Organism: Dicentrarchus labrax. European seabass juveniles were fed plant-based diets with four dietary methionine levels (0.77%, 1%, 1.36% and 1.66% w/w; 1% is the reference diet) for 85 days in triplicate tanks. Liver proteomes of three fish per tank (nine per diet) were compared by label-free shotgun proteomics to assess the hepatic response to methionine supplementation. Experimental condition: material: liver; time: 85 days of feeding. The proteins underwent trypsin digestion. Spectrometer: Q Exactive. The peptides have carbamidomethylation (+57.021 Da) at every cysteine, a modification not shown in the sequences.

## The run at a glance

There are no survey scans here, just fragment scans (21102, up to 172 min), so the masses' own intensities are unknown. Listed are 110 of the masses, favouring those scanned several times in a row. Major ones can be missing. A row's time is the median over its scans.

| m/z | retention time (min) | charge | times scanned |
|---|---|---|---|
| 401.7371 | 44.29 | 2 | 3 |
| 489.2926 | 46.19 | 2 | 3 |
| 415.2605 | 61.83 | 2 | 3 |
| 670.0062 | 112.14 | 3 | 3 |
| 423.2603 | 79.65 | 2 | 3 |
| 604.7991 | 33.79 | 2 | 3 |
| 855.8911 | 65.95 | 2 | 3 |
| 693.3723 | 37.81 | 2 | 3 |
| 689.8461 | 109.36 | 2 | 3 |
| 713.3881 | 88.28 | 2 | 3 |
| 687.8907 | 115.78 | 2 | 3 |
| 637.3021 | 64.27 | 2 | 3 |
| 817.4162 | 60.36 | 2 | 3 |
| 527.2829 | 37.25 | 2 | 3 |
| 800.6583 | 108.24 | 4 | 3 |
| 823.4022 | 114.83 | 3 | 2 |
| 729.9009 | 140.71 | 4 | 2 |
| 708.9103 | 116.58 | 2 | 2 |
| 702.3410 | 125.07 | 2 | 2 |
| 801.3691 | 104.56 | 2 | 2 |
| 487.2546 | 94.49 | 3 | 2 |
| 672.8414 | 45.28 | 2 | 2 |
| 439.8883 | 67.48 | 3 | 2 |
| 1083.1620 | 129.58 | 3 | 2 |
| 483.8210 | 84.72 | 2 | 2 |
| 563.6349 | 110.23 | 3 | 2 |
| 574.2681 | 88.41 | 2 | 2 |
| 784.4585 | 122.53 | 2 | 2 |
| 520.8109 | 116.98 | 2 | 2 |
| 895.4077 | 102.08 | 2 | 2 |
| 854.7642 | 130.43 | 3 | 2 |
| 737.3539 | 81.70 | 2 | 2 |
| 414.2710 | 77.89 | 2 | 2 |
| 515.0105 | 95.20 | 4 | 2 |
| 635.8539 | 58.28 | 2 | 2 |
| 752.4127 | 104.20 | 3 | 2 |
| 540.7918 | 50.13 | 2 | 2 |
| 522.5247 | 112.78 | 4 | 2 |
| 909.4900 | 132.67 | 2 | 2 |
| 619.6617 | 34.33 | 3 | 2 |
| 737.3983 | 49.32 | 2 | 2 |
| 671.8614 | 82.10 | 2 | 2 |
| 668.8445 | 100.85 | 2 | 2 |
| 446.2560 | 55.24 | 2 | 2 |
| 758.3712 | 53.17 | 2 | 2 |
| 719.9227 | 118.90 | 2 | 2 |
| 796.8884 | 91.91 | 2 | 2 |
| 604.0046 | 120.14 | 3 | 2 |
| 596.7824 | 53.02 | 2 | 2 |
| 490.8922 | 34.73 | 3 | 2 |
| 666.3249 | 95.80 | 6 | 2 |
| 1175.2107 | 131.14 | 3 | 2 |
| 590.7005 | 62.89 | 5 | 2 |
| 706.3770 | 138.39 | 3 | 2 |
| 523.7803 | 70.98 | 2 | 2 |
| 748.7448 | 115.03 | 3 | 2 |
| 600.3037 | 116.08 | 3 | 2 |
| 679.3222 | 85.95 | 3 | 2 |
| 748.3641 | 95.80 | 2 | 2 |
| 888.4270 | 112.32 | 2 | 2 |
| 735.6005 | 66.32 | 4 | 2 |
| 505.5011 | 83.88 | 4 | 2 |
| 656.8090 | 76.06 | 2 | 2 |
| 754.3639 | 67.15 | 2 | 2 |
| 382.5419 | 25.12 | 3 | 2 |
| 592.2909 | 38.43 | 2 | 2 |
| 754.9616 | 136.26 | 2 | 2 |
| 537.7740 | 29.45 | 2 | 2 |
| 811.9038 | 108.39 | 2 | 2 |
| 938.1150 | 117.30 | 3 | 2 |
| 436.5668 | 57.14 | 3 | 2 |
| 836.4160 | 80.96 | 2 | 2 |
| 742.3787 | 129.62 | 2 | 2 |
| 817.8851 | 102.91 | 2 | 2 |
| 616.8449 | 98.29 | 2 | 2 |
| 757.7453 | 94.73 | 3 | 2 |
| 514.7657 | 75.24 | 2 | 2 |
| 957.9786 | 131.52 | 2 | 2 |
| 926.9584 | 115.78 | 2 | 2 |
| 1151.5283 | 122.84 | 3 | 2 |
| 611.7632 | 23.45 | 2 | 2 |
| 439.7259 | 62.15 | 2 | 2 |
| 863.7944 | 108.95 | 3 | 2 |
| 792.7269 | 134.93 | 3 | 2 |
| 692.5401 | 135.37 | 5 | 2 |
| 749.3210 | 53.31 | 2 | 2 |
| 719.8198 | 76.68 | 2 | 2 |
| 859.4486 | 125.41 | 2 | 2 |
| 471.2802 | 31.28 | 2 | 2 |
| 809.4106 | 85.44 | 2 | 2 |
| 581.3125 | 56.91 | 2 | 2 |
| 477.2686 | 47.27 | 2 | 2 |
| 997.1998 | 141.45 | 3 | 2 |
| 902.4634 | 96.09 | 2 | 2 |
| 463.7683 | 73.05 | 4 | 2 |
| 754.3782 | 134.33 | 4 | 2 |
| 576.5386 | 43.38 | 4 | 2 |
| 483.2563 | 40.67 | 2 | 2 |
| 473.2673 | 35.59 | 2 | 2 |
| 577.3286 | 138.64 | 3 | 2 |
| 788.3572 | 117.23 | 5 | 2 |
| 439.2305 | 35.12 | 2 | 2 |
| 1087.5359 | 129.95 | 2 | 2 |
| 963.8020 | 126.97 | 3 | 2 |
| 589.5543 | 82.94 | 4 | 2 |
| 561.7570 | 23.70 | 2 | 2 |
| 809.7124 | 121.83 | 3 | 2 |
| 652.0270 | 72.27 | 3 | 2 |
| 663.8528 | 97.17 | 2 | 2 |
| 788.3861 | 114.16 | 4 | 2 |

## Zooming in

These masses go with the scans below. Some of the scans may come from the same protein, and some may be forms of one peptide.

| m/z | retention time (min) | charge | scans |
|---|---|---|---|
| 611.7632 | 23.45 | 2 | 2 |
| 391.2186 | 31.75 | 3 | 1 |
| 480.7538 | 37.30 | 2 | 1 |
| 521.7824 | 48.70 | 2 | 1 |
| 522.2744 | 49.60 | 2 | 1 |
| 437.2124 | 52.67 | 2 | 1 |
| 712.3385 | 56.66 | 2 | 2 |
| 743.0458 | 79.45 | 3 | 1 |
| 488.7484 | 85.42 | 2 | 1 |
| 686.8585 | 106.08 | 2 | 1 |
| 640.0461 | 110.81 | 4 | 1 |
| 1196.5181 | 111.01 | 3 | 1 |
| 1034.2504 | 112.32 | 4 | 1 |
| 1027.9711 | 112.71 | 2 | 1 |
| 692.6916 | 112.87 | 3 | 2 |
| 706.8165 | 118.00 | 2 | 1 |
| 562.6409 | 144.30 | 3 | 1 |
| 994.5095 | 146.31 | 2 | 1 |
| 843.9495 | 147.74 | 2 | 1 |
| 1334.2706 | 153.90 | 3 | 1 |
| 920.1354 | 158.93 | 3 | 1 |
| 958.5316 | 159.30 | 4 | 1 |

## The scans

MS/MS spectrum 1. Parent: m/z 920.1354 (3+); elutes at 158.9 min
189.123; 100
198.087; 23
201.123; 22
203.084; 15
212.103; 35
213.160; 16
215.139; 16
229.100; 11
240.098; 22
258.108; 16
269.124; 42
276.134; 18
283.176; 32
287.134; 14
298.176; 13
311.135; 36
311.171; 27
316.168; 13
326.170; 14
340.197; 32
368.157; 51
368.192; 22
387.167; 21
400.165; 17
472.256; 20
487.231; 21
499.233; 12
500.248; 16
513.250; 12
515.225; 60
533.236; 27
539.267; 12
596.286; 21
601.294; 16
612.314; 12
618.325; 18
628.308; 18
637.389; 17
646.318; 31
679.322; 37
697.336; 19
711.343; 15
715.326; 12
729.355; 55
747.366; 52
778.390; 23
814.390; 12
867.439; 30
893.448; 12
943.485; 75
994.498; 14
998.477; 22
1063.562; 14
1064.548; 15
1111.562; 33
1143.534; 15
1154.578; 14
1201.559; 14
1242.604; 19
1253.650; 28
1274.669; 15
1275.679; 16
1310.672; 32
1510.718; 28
Proposed peptide: none found

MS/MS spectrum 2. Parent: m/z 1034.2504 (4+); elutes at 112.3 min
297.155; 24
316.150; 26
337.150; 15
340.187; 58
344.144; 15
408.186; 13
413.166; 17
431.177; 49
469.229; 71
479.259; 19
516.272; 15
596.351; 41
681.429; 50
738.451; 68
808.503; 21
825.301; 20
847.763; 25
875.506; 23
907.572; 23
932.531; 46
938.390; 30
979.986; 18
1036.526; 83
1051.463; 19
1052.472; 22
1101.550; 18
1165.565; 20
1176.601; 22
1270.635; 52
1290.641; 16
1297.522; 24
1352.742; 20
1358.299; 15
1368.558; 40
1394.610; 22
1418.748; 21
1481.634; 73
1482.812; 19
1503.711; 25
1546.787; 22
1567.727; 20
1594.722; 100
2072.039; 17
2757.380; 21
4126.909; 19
Proposed peptide: SLDDLDEEENHALLPLEEPQATQELQEDGHGPPQVIK
Reliability: good
From: Acyl-CoA-binding domain-containing protein 5 (ACBD5A, E6ZJB2)
Fragment ions:
- int. PQA, 297.16
- b3, 316.15
- int. PLE, 340.19
- int. LDD, 344.14
- b4-H2O, 413.17
- b4, 431.18
- int. PLEE, 469.23
- y14+++, 516.27
- y6, 681.43
- y7, 738.45
- y8, 875.51
- y9, 932.53
- y19++, 1036.53
- y21++, 1165.57
- y11, 1176.60
- y23++, 1270.64
- b11, 1297.52
- b12, 1368.56
- b13, 1481.63
- y14, 1546.79
- b14, 1594.72
- y19, 2072.04

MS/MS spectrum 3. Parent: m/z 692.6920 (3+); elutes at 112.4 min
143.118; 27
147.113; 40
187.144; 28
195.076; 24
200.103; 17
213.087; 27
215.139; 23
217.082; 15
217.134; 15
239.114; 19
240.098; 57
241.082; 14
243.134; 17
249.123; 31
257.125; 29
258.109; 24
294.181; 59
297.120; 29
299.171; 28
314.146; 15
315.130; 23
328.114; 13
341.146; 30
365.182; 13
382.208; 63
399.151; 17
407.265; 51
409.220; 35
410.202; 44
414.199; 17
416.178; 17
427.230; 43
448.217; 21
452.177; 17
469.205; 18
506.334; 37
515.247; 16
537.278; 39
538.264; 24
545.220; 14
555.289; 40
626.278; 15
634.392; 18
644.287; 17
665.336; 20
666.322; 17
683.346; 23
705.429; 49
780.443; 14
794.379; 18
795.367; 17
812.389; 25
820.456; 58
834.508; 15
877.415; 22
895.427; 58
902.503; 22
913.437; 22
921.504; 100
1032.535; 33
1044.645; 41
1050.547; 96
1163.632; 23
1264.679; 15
Proposed peptide: QQGIQQETIETDAQVLFK
Reliability: firm
From: Annexin (anxa5b, A0A8C4I3G3)
Fragment ions:
- y1, 147.11
- int. TI-CO, 187.14
- int. AQ, 200.10
- int. TI, 215.14
- int. TD, 217.08
- b2-H2O, 239.11
- b2-NH3, 240.10
- int. IE, 243.13
- b2, 257.13
- int. QE, 258.11
- y2, 294.18
- b3-NH3, 297.12
- int. QGI, 299.17
- b3, 314.15
- int. DAQ, 315.13
- y3, 407.27
- b4-H2O, 409.22
- b4-NH3, 410.20
- int. DAQV, 414.20
- int. TDAQ, 416.18
- b4, 427.23
- y4, 506.33
- b5-H2O, 537.28
- b5-NH3, 538.26
- b5, 555.29
- y5, 634.39
- b6-H2O, 665.34
- b6-NH3, 666.32
- b6, 683.35
- y6, 705.43
- b7-H2O, 794.38
- b7-NH3, 795.37
- b7, 812.39
- y7, 820.46
- b8-H2O, 895.43
- b8, 913.44
- y8, 921.50
- y9-H2O, 1032.54
- y9, 1050.55
- y10, 1163.63
- y11, 1264.68

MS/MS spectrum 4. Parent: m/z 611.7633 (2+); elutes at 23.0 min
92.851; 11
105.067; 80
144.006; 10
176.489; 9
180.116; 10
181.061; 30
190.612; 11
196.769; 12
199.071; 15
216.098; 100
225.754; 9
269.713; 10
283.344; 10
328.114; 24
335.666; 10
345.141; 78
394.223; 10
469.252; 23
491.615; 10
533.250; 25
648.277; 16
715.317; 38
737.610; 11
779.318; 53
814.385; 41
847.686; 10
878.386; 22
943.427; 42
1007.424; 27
Proposed peptide: SQEVMDM[Oxidation]NPR
Reliability: firm
From: Glutathione S-transferase rho (A0A8P4G7K0)
Fragment ions:
- b2-NH3, 199.07
- b2, 216.10
- b3-NH3, 328.11
- b3, 345.14
- y4-CH4SO, 469.25
- y4, 533.25
- y5, 648.28
- y6-CH4SO, 715.32
- y6, 779.32
- y7-CH4SO, 814.39
- y7, 878.39
- y8-CH4SO, 943.43
- y8, 1007.42

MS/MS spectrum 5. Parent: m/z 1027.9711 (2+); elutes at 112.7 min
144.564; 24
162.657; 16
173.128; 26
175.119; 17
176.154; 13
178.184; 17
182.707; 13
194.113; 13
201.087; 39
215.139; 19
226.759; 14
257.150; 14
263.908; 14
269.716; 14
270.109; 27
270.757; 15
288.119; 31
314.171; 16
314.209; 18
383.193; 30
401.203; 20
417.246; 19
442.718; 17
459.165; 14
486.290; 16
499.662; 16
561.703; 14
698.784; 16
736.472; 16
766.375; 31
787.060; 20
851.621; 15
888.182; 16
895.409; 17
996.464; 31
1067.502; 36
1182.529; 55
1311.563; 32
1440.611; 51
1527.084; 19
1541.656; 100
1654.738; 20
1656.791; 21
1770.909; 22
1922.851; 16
Proposed peptide: AESLLTEEDATEFSDELR
Reliability: firm
From: Uncharacterized protein (DLA_It03560, E6ZFI1)
Fragment ions:
- y1, 175.12
- b2, 201.09
- int. LT, 215.14
- b3-H2O, 270.11
- b3, 288.12
- int. SLL, 314.21
- b4-H2O, 383.19
- b4, 401.20
- y3, 417.25
- y6, 766.38
- y7, 895.41
- y8, 996.46
- y9, 1067.50
- y10, 1182.53
- y11, 1311.56
- y12, 1440.61
- y13, 1541.66
- y14, 1654.74

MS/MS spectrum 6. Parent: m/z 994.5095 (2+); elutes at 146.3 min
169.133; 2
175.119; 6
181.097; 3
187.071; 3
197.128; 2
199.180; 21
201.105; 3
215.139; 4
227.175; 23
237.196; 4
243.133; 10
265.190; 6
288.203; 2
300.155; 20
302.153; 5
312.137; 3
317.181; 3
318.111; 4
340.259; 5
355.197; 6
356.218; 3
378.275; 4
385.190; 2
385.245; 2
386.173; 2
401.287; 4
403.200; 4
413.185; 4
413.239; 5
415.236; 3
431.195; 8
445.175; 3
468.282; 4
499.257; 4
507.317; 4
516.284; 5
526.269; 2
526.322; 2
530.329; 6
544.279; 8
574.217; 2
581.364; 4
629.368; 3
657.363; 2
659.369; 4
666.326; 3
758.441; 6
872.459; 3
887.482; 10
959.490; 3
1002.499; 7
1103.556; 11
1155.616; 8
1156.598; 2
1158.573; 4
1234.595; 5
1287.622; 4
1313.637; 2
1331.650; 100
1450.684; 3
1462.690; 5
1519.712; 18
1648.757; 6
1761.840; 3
Proposed peptide: LILEGMPMTDEVEELLR
Reliability: firm
From: Acyl-CoA-binding domain-containing protein 5 (ACBD5A, E6ZJB2)
Fragment ions:
- y1, 175.12
- int. EG, 187.07
- a2, 199.18
- int. LE-CO, 215.14
- b2, 227.18
- int. LE, 243.13
- y2, 288.20
- int. LEG, 300.16
- int. EGM, 318.11
- b3, 340.26
- int. ILE, 356.22
- y3, 401.29
- int. ILEG, 413.24
- int. LEGM, 431.20
- int. PMTD, 445.18
- b5, 526.32
- y4, 530.33
- int. PMTDE, 574.22
- a6, 629.37
- b6, 657.36
- y5, 659.37
- y11++, 666.33
- y6, 758.44
- y7, 887.48
- y9, 1103.56
- y10, 1234.60
- y11-H2O, 1313.64
- y11, 1331.65
- y12, 1462.69
- y13, 1519.71
- y14, 1648.76
- y15, 1761.84

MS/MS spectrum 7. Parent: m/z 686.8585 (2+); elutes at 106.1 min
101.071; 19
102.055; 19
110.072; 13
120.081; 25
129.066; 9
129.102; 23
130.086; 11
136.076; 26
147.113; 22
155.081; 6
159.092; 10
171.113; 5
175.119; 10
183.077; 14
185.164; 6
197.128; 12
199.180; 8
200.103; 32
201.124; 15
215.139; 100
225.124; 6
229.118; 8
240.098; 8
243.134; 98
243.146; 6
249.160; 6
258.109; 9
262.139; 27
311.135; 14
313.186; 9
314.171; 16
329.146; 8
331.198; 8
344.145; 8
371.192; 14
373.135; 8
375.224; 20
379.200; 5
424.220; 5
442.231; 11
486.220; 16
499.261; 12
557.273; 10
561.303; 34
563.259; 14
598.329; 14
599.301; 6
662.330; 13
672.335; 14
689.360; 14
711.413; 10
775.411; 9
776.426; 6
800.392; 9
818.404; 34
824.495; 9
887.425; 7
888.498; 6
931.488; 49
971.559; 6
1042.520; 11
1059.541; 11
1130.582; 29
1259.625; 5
Proposed peptide: LEAQLEQWLDK
Reliability: firm
From: Methionine--tRNA ligase, cytoplasmic (mars1, A0A8C4E8Q1)
Fragment ions:
- Q immonium, 101.07
- E immonium, 102.06
- y1-H2O, 129.10
- y1-NH3, 130.09
- y1, 147.11
- W immonium, 159.09
- int. AQ, 200.10
- int. LD-CO, 201.12
- a2, 215.14
- b2-H2O, 225.12
- int. LD, 229.12
- int. EQ-H2O, 240.10
- b2, 243.13
- int. EQ, 258.11
- y2, 262.14
- int. EAQ-H2O, 311.14
- int. AQL, 313.19
- b3, 314.17
- int. EAQ, 329.15
- int. QLE, 371.19
- y3, 375.22
- b4-H2O, 424.22
- b4, 442.23
- int. LEQW, 557.27
- y4, 561.30
- y5-NH3, 672.34
- y5, 689.36
- y6-H2O, 800.39
- y6, 818.40
- y7, 931.49
- y8-NH3, 1042.52
- y8, 1059.54
- y9, 1130.58
- y10, 1259.63

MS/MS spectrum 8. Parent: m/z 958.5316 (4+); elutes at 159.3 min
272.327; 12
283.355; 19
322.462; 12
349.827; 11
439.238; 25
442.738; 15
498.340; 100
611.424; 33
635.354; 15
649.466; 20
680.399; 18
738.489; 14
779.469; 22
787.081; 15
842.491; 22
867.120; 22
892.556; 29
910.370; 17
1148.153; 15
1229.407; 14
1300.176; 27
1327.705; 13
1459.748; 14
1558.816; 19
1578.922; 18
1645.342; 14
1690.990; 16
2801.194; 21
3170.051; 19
Proposed peptide: DQPVILLLLDITPM[Oxidation]LPVLDGVVMELQDCALPLLR via the M+2 peak
Reliability: speculative
Other candidates: DQPVILLLLDITPMLPVLDGVVM[Oxidation]ELQDCALPLLR via the M+2 peak, speculative
The fragments leave the site open.
From: Malate dehydrogenase (A0A8P4KH78), if the peptide is right
Fragment ions for the leading candidate:
- y4, 498.34
- y5, 611.42
- int. PVILLL, 649.47
- b7, 779.47
- y7, 842.49
- b8, 892.56
- y11, 1327.71

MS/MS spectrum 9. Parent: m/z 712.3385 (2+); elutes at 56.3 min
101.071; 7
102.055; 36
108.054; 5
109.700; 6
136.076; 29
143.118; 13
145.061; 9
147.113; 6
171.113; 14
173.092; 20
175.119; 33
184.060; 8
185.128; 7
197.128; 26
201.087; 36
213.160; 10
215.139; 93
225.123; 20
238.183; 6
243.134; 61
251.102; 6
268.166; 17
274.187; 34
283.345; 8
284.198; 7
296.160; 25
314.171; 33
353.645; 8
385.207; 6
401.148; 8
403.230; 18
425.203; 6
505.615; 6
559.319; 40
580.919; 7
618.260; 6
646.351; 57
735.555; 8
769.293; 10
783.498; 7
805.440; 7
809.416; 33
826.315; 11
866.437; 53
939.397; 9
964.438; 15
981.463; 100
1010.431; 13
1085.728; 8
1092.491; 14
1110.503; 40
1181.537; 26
Proposed peptide: ELAEDGYSGVEVR
Reliability: firm
From: DNA-(apurinic or apyrimidinic site) lyase (rps3, A0A8P4KTQ9)
Fragment ions:
- a1, 102.06
- Y immonium, 136.08
- int. SG, 145.06
- int. AE-CO, 173.09
- y1, 175.12
- int. LA, 185.13
- int. AE, 201.09
- a2, 215.14
- b2-H2O, 225.12
- b2, 243.13
- int. YS, 251.10
- y2, 274.19
- b3-H2O, 296.16
- b3, 314.17
- int. GVEV, 385.21
- y3, 403.23
- b4-H2O, 425.20
- y5, 559.32
- y6, 646.35
- y7, 809.42
- y8, 866.44
- y9-NH3, 964.44
- y9, 981.46
- y10-H2O, 1092.49
- y10, 1110.50
- y11, 1181.54

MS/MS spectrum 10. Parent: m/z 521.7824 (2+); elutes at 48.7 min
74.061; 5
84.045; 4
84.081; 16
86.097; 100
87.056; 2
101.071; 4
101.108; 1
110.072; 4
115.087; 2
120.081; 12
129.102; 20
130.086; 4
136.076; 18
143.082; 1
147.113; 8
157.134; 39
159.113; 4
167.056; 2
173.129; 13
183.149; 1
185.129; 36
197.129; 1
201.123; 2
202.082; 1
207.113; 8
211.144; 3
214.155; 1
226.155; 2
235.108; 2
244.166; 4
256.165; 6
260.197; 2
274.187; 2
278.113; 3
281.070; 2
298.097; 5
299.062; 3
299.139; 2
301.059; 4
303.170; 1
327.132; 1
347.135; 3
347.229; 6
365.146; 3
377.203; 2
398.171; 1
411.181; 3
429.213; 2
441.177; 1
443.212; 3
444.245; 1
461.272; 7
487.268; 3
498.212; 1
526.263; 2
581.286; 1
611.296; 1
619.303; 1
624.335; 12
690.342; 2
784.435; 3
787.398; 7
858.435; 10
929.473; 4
Proposed peptide: LAAYYNSLK
Reliability: firm
From: Glutathione S-transferase rho (A0A8P4G7K0)
Fragment ions:
- K-NH3 immonium, 84.08
- L/I immonium, 86.10
- N immonium, 87.06
- K immonium, 101.11
- int. AA-CO, 115.09
- y1-H2O, 129.10
- y1-NH3, 130.09
- Y immonium, 136.08
- int. AA, 143.08
- y1, 147.11
- a2, 157.13
- int. SL-CO, 173.13
- b2, 185.13
- int. SL, 201.12
- int. NS, 202.08
- int. AY-CO, 207.11
- int. AY, 235.11
- b3, 256.17
- y2, 260.20
- int. YN, 278.11
- int. YY-CO, 299.14
- int. YY, 327.13
- int. YNS-H2O, 347.14
- y3, 347.23
- int. YNS, 365.15
- int. AYY, 398.17
- int. YYN, 441.18
- y4-NH3, 444.25
- y4, 461.27
- y5, 624.34
- y6, 787.40
- y7, 858.44
- y8, 929.47

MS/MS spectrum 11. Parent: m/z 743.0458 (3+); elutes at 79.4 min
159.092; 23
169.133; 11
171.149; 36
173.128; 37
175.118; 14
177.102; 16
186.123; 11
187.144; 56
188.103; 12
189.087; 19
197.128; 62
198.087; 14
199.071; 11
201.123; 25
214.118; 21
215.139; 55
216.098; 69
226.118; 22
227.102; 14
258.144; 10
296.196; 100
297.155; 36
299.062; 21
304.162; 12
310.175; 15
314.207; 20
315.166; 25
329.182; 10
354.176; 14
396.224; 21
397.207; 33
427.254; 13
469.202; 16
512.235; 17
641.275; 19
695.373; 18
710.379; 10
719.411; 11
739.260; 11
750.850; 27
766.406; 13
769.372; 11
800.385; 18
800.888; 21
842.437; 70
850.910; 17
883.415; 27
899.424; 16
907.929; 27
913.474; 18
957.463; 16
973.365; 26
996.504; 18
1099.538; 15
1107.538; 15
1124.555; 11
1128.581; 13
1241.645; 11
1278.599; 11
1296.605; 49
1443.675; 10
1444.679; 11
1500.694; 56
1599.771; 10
Proposed peptide: LTVVNTVGFGDQINKEDSYK
Reliability: firm
From: Septin (septin6, A0A8C4H130)
Fragment ions:
- int. TV-CO, 173.13
- int. VN-CO, 186.12
- a2, 187.14
- int. NT-CO, 188.10
- b2-H2O, 197.13
- int. NT-H2O, 198.09
- int. TV, 201.12
- int. VN, 214.12
- b2, 215.14
- int. NT, 216.10
- int. KE, 258.14
- b3-H2O, 296.20
- int. VNT-H2O, 297.16
- y2, 310.18
- b3, 314.21
- int. VNT, 315.17
- y3, 397.21
- y4, 512.24
- y5, 641.28
- y13++, 750.85
- y6, 769.37
- y14++, 800.39
- y14++ iso1, 800.89
- y15++, 850.91
- y7, 883.42
- y16-NH3++, 899.42
- y16++, 907.93
- y17++, 957.46
- y8, 996.50
- y9-NH3, 1107.54
- y9, 1124.56
- y11-H2O, 1278.60
- y11, 1296.61
- y12, 1443.68
- y12 iso1, 1444.68
- y13, 1500.69
- y14, 1599.77

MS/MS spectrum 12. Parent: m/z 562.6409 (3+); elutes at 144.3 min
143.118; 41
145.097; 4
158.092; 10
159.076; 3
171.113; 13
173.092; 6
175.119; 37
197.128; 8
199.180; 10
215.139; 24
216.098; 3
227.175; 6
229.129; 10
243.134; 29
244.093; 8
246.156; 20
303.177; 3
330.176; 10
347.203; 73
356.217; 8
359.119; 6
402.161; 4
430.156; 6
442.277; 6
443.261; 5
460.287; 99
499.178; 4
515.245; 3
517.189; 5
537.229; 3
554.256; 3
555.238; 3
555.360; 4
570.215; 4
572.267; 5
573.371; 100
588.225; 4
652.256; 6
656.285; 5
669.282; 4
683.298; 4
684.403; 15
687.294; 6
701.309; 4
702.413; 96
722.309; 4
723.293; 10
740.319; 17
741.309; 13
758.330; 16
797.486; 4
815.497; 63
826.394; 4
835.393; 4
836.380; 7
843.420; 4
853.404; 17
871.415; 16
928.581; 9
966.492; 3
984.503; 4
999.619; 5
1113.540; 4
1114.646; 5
Proposed peptide: GLGTNEDAILELLTAR
Reliability: firm
From: Annexin (anxa5b, A0A8C4I3G3)
Fragment ions:
- a2, 143.12
- int. TA-CO, 145.10
- y1-NH3, 158.09
- int. GT, 159.08
- b2, 171.11
- int. TA, 173.09
- y1, 175.12
- int. LT-H2O, 197.13
- int. IL-CO, 199.18
- int. LT, 215.14
- int. TN, 216.10
- int. IL, 227.18
- y2-NH3, 229.13
- int. LE, 243.13
- int. NE, 244.09
- y2, 246.16
- y3-NH3, 330.18
- y3, 347.20
- int. ILE, 356.22
- int. NED, 359.12
- int. GTNE, 402.16
- int. NEDA, 430.16
- y4-H2O, 442.28
- y4-NH3, 443.26
- y4, 460.29
- b6-H2O, 554.26
- b6-NH3, 555.24
- y5-H2O, 555.36
- b6, 572.27
- y5, 573.37
- b7-H2O, 669.28
- y6-H2O, 684.40
- b7, 687.29
- y6, 702.41
- b8-H2O, 740.32
- b8-NH3, 741.31
- b8, 758.33
- y7-H2O, 797.49
- y7, 815.50
- a9, 843.42
- b9-H2O, 853.40
- b9, 871.42
- y8, 928.58
- b10-H2O, 966.49
- b10, 984.50
- y9, 999.62
- b11, 1113.54
- y10, 1114.65

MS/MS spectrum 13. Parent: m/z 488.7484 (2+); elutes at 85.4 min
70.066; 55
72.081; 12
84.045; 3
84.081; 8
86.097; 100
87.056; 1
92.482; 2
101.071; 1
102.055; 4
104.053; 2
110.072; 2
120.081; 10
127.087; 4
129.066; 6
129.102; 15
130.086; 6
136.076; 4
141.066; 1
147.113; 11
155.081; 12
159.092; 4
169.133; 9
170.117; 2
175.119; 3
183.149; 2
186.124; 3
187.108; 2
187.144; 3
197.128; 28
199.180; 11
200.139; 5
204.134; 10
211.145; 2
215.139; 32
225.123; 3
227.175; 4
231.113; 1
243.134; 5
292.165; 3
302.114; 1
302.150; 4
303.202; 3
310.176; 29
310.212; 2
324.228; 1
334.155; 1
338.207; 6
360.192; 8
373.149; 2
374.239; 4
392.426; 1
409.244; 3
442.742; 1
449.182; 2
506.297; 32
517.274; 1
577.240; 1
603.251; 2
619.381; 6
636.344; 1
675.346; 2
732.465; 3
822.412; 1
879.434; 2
Proposed peptide: PGFWDAVGK
Reliability: good
From: Acyl-CoA-binding domain-containing protein 5 (ACBD5A, E6ZJB2)
Fragment ions:
- P immonium, 70.07
- V immonium, 72.08
- K-NH3 immonium, 84.08
- F immonium, 120.08
- a2, 127.09
- y1-H2O, 129.10
- y1-NH3, 130.09
- y1, 147.11
- b2, 155.08
- W immonium, 159.09
- y2-H2O, 186.12
- y2-NH3, 187.11
- y2, 204.13
- b3, 302.15
- y3, 303.20
- int. WDA, 373.15
- y4, 374.24
- int. FWD, 449.18
- b5, 603.25
- y6, 675.35
- y7, 822.41
- y8, 879.43

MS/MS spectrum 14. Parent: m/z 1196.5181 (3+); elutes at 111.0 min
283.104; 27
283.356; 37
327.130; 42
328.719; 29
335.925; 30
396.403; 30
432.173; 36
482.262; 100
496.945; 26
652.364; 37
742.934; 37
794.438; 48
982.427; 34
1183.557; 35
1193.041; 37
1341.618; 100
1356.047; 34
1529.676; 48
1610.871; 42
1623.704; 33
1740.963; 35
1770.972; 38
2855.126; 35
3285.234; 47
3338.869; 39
Proposed peptide: DTQSCNSNPAEGEEGERVVSEEEMEAAAVTFSK
Reliability: tentative
From: Methionine--tRNA ligase, cytoplasmic (mars1, A0A8C4E8Q1), if the peptide is right
Fragment ions:
- b3-H2O, 327.13
- b4, 432.17
- y4, 482.26
- y6, 652.36
- y8, 794.44
- y11, 1183.56

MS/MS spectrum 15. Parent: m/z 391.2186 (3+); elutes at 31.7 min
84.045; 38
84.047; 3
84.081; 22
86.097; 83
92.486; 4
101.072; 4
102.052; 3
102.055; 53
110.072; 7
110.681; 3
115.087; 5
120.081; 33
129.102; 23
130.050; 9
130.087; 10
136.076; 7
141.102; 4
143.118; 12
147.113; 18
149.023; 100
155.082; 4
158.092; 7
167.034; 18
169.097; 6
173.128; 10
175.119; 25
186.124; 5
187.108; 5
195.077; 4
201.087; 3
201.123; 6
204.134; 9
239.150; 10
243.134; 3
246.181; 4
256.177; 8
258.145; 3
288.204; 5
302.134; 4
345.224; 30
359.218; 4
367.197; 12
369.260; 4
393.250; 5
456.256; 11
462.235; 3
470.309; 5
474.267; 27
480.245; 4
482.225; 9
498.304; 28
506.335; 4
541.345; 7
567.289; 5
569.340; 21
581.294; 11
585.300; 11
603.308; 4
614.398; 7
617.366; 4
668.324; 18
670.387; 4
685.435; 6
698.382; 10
Proposed peptide: VRLEAEEGLR
Reliability: firm
From: Polyribonucleotide nucleotidyltransferase 1, mitochondrial (LOC127379393, A0A8P4GA33)
Fragment ions:
- E-H2O immonium, 84.05
- L/I immonium, 86.10
- E immonium, 102.06
- b2-NH3++, 120.08
- y1-NH3, 158.09
- y1, 175.12
- b2-NH3, 239.15
- b2, 256.18
- y2, 288.20
- y3, 345.22
- b3, 369.26
- y4-H2O, 456.26
- a4, 470.31
- y4, 474.27
- b4, 498.30
- a5, 541.35
- b5, 569.34
- y5-H2O, 585.30
- y5, 603.31
- a6, 670.39
- b6, 698.38

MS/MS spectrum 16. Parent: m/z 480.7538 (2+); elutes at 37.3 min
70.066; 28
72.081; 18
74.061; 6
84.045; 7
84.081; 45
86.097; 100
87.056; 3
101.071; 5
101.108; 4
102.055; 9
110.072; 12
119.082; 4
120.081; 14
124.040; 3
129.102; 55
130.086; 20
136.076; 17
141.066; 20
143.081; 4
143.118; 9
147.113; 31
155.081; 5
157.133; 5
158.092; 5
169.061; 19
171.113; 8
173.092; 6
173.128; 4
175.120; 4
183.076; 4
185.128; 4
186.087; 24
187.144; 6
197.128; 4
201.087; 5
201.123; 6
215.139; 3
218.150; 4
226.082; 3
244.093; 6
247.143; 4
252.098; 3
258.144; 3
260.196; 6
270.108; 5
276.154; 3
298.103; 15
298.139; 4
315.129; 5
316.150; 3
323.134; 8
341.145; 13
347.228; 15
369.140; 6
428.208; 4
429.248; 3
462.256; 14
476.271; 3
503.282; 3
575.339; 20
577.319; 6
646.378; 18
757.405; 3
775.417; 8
Proposed peptide: ANEALDSLK
Reliability: firm
From: MICOS complex subunit MIC60 (immt, A0A8C4DWH4)
Fragment ions:
- E-H2O immonium, 84.05
- K-NH3 immonium, 84.08
- L/I immonium, 86.10
- N immonium, 87.06
- K immonium, 101.11
- E immonium, 102.06
- y1-H2O, 129.10
- y1-NH3, 130.09
- y1, 147.11
- int. AL-CO, 157.13
- a2, 158.09
- b2-NH3, 169.06
- int. EA-CO, 173.09
- int. SL-CO, 173.13
- int. EA-H2O, 183.08
- int. AL, 185.13
- b2, 186.09
- int. EA, 201.09
- int. SL, 201.12
- int. NE-H2O, 226.08
- int. NE, 244.09
- y2, 260.20
- b3-NH3, 298.10
- int. LDS-H2O, 298.14
- b3, 315.13
- int. LDS, 316.15
- y3, 347.23
- b4-NH3, 369.14
- y4, 462.26
- y5, 575.34
- y6, 646.38
- y7-H2O, 757.41
- y7, 775.42

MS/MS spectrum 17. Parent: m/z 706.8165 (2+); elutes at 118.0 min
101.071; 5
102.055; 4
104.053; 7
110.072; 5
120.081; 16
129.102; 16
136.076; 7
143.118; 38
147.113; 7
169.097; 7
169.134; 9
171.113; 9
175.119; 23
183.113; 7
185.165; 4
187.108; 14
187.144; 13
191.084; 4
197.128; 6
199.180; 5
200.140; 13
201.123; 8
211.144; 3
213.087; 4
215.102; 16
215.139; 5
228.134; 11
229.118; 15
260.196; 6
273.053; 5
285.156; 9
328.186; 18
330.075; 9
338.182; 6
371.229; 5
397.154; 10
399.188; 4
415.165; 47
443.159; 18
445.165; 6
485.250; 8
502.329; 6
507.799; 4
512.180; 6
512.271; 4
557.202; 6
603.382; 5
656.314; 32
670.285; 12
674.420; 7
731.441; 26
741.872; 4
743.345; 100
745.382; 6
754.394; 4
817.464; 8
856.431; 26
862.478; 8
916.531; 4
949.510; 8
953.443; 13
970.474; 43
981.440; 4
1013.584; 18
Proposed peptide: no confident match

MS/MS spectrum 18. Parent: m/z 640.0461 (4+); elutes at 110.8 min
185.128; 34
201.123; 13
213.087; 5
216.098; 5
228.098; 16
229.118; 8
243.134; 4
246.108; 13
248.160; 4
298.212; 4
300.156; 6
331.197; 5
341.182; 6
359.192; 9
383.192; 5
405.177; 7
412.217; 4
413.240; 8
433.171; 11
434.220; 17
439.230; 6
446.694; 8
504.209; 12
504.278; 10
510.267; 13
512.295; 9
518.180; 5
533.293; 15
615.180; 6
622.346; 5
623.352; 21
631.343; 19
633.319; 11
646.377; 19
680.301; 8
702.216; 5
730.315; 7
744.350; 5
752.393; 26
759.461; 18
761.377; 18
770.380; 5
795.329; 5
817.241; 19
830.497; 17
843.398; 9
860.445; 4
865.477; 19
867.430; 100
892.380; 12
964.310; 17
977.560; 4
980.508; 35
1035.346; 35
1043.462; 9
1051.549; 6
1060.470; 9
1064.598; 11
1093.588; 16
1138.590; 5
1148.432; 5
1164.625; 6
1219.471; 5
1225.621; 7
Proposed peptide: DSCHDSDFALALSSALPEESLHR
Reliability: firm
From: MICOS complex subunit MIC60 (immt, A0A8C4DWH4)
Fragment ions:
- int. SSA-H2O, 228.10
- int. SSA, 246.11
- int. LAL, 298.21
- int. ALSS, 359.19
- y7++, 434.22
- y4, 512.30
- b9++, 518.18
- b5, 615.18
- b6, 702.22
- y6, 770.38
- b7, 817.24
- y7, 867.43
- b8, 964.31
- y8, 980.51
- b9, 1035.35
- y9, 1051.55
- y10, 1138.59
- b10, 1148.43
- b11, 1219.47
- y11, 1225.62
Likely co-fragmented peptide: GFIGPGIDVPAPDMSTGER (3+), giving y6 680.30, y7 795.33, y8 892.38, y10 1060.47

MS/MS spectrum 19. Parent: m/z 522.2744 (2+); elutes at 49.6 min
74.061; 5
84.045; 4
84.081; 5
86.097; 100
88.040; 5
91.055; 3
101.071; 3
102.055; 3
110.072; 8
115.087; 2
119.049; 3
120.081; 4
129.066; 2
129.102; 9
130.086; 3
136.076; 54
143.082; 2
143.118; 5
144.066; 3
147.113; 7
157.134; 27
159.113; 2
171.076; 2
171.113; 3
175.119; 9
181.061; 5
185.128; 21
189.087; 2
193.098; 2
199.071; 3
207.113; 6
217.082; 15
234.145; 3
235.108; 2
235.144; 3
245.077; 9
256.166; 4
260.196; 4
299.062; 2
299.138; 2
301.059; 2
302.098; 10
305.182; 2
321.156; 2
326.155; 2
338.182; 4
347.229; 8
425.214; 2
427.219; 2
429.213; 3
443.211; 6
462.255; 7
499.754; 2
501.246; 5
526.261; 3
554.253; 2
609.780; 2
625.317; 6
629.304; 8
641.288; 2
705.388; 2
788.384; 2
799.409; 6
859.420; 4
Against scan 10, this peptide measures about 0.98 Da heavier. Shared peaks include scan 10's b2, b3, y1, y2 and y3. Moved by the same mass: that scan's y4 to 462.26, y5 to 625.32, y6 to 788.38, y7 to 859.42.
Proposed peptide: LAAYYN[Deamidated]SLK
Reliability: firm
From: Glutathione S-transferase rho (A0A8P4G7K0)
Fragment ions:
- K-NH3 immonium, 84.08
- L/I immonium, 86.10
- int. AA-CO, 115.09
- y1-H2O, 129.10
- y1-NH3, 130.09
- Y immonium, 136.08
- int. AA, 143.08
- y1, 147.11
- a2, 157.13
- b2, 185.13
- int. AY-CO, 207.11
- int. AY, 235.11
- b3, 256.17
- y2, 260.20
- y3, 347.23
- y4, 462.26
- y5, 625.32
- y6, 788.38
- y7, 859.42

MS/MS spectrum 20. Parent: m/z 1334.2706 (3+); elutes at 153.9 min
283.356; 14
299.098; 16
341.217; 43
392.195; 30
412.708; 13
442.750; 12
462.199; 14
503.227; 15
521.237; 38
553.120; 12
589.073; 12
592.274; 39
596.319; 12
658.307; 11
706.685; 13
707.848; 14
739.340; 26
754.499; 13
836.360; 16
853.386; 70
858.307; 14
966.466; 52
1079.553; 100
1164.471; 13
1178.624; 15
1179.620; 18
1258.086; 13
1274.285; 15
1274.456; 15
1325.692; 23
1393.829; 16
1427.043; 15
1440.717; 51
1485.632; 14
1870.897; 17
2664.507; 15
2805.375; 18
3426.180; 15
Proposed peptide: NILPDDGEQSEGTEEMTGDINDSIDFVLLNFAEMNK
Reliability: good
From: Vacuolar protein sorting-associated protein 35 (vps35, A0A8P4KKY5)
Fragment ions:
- b3, 341.22
- y3, 392.20
- int. NFAE, 462.20
- y4-H2O, 503.23
- y4, 521.24
- y5, 592.27
- y6, 739.34
- y7-NH3, 836.36
- y7, 853.39
- y8, 966.47
- y9, 1079.55
- y10, 1178.62
- y10 iso1, 1179.62
- y11, 1325.69
- y12, 1440.72
- b14, 1485.63

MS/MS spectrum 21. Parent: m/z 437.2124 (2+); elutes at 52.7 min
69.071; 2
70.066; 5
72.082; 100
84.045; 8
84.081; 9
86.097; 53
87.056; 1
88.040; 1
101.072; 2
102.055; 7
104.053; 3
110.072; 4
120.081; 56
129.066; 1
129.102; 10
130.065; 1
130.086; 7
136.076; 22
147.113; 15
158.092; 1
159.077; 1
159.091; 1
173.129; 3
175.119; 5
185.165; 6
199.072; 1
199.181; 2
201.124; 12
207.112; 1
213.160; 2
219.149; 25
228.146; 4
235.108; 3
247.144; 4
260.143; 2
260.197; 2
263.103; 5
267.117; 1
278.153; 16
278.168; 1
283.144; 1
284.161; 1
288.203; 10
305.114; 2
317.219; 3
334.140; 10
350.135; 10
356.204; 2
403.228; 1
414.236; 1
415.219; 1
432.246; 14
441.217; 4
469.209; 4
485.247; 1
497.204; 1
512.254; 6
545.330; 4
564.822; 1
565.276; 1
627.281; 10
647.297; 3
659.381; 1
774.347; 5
Proposed peptide: VFDAYMK
Reliability: firm
From: Annexin (anxa5b, A0A8C4I3G3)
Fragment ions:
- V immonium, 72.08
- K-NH3 immonium, 84.08
- D immonium, 88.04
- M immonium, 104.05
- F immonium, 120.08
- y1-H2O, 129.10
- y1-NH3, 130.09
- Y immonium, 136.08
- y1, 147.11
- int. AY-CO, 207.11
- a2, 219.15
- int. AY, 235.11
- b2, 247.14
- y2-H2O, 260.14
- int. FD, 263.10
- y2, 278.15
- int. FDA, 334.14
- int. DAY, 350.14
- y3, 441.22
- int. FDAY, 497.20
- y4, 512.25
- y5, 627.28
- y6, 774.35

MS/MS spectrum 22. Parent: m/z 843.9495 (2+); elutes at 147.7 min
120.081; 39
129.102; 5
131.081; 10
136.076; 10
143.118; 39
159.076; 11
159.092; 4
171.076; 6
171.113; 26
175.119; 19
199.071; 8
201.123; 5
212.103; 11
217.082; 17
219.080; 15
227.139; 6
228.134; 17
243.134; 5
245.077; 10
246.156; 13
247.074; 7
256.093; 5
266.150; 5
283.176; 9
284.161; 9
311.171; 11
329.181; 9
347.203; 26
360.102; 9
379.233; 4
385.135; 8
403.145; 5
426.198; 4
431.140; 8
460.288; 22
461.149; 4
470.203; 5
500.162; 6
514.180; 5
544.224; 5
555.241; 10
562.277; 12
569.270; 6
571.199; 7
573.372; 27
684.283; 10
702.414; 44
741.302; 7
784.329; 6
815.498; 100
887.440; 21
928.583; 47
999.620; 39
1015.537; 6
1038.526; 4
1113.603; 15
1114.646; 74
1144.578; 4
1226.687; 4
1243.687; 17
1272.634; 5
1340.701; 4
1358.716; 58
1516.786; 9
Relative to scan 12, this peptide measures about 0.98 Da heavier. Shared peaks include that scan's y3, y4, y5, y6, y7, y8, y9 and y10.
Proposed peptide: GLGTN[Deamidated]EDAILELLTAR
Reliability: firm
From: Annexin (anxa5b, A0A8C4I3G3)
Fragment ions:
- int. GT-CO, 131.08
- a2, 143.12
- int. GT, 159.08
- b2, 171.11
- y1, 175.12
- int. TN[Deamidated]-H2O, 199.07
- int. TN[Deamidated], 217.08
- b3, 228.13
- int. LE, 243.13
- int. N[Deamidated]E, 245.08
- y2, 246.16
- b4-H2O, 311.17
- b4, 329.18
- y3, 347.20
- int. N[Deamidated]ED, 360.10
- int. GTN[Deamidated]E, 403.15
- b5-H2O, 426.20
- int. N[Deamidated]EDA, 431.14
- y4, 460.29
- int. TN[Deamidated]ED, 461.15
- b6-H2O, 555.24
- y5, 573.37
- y6, 702.41
- b8-H2O, 741.30
- y7, 815.50
- y8, 928.58
- y9, 999.62
- y10, 1114.65
- y11, 1243.69
- b13, 1340.70
- y12, 1358.72
- y14, 1516.79

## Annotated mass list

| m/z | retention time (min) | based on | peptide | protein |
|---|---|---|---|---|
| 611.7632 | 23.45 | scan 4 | SQEVMDM[Oxidation]NPR | Glutathione S-transferase rho (A0A8P4G7K0) |
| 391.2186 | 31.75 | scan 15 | VRLEAEEGLR | Polyribonucleotide nucleotidyltransferase 1, mitochondrial (A0A8P4GA33) |
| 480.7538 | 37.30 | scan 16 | ANEALDSLK | immt |
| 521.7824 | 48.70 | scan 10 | LAAYYNSLK | Glutathione S-transferase rho (A0A8P4G7K0) |
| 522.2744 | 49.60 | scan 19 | LAAYYN[Deamidated]SLK | Glutathione S-transferase rho (A0A8P4G7K0) |
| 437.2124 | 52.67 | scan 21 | VFDAYMK | anxa5b |
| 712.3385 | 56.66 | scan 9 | ELAEDGYSGVEVR | rps3 |
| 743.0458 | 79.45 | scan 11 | LTVVNTVGFGDQINKEDSYK | septin6 |
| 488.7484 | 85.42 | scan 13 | PGFWDAVGK | ACBD5A |
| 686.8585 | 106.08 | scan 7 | LEAQLEQWLDK | mars1 |
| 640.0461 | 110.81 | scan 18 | DSCHDSDFALALSSALPEESLHR | immt |
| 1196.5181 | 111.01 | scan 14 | DTQSCNSNPAEGEEGERVVSEEEMEAAAVTFSK (uncertain) | mars1, if the peptide is right |
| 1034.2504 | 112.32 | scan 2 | SLDDLDEEENHALLPLEEPQATQELQEDGHGPPQVIK | ACBD5A |
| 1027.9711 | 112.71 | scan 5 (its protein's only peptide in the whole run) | AESLLTEEDATEFSDELR | Uncharacterized protein (E6ZFI1) (rests on one peptide) |
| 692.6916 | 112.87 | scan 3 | QQGIQQETIETDAQVLFK | anxa5b |
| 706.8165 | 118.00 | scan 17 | unknown | - |
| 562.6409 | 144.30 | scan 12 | GLGTNEDAILELLTAR | anxa5b |
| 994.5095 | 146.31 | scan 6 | LILEGMPMTDEVEELLR | ACBD5A |
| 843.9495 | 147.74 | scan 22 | GLGTN[Deamidated]EDAILELLTAR | anxa5b |
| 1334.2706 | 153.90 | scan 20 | NILPDDGEQSEGTEEMTGDINDSIDFVLLNFAEMNK | vps35 |
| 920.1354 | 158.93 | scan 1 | unknown | - |
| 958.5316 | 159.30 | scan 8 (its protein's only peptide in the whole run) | DQPVILLLLDITPM[Oxidation]LPVLDGVVMELQDCALPLLR via the M+2 peak (only a guess) | Malate dehydrogenase (A0A8P4KH78), if the peptide is right (rests on one peptide) |

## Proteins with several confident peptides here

- Scans 2, 6 and 13: 3 peptides of Acyl-CoA-binding domain-containing protein 5 (ACBD5A, E6ZJB2). These scans cover residues 62-70, 97-113 and 307-343 of its 530 residues.
- Scans 3, 12, 21 and 22: 3 peptides of Annexin (anxa5b, A0A8C4I3G3). These scans cover residues 28-43, 160-177 and 205-211 of its 317 residues.
- Scans 4, 10 and 19: 2 peptides of Glutathione S-transferase rho (A0A8P4G7K0). These scans cover residues 45-54 and 169-177 of its 203 residues.
- Scans 16 and 18: 2 peptides of MICOS complex subunit MIC60 (immt, A0A8C4DWH4). These scans cover residues 315-323 and 613-635 of its 768 residues.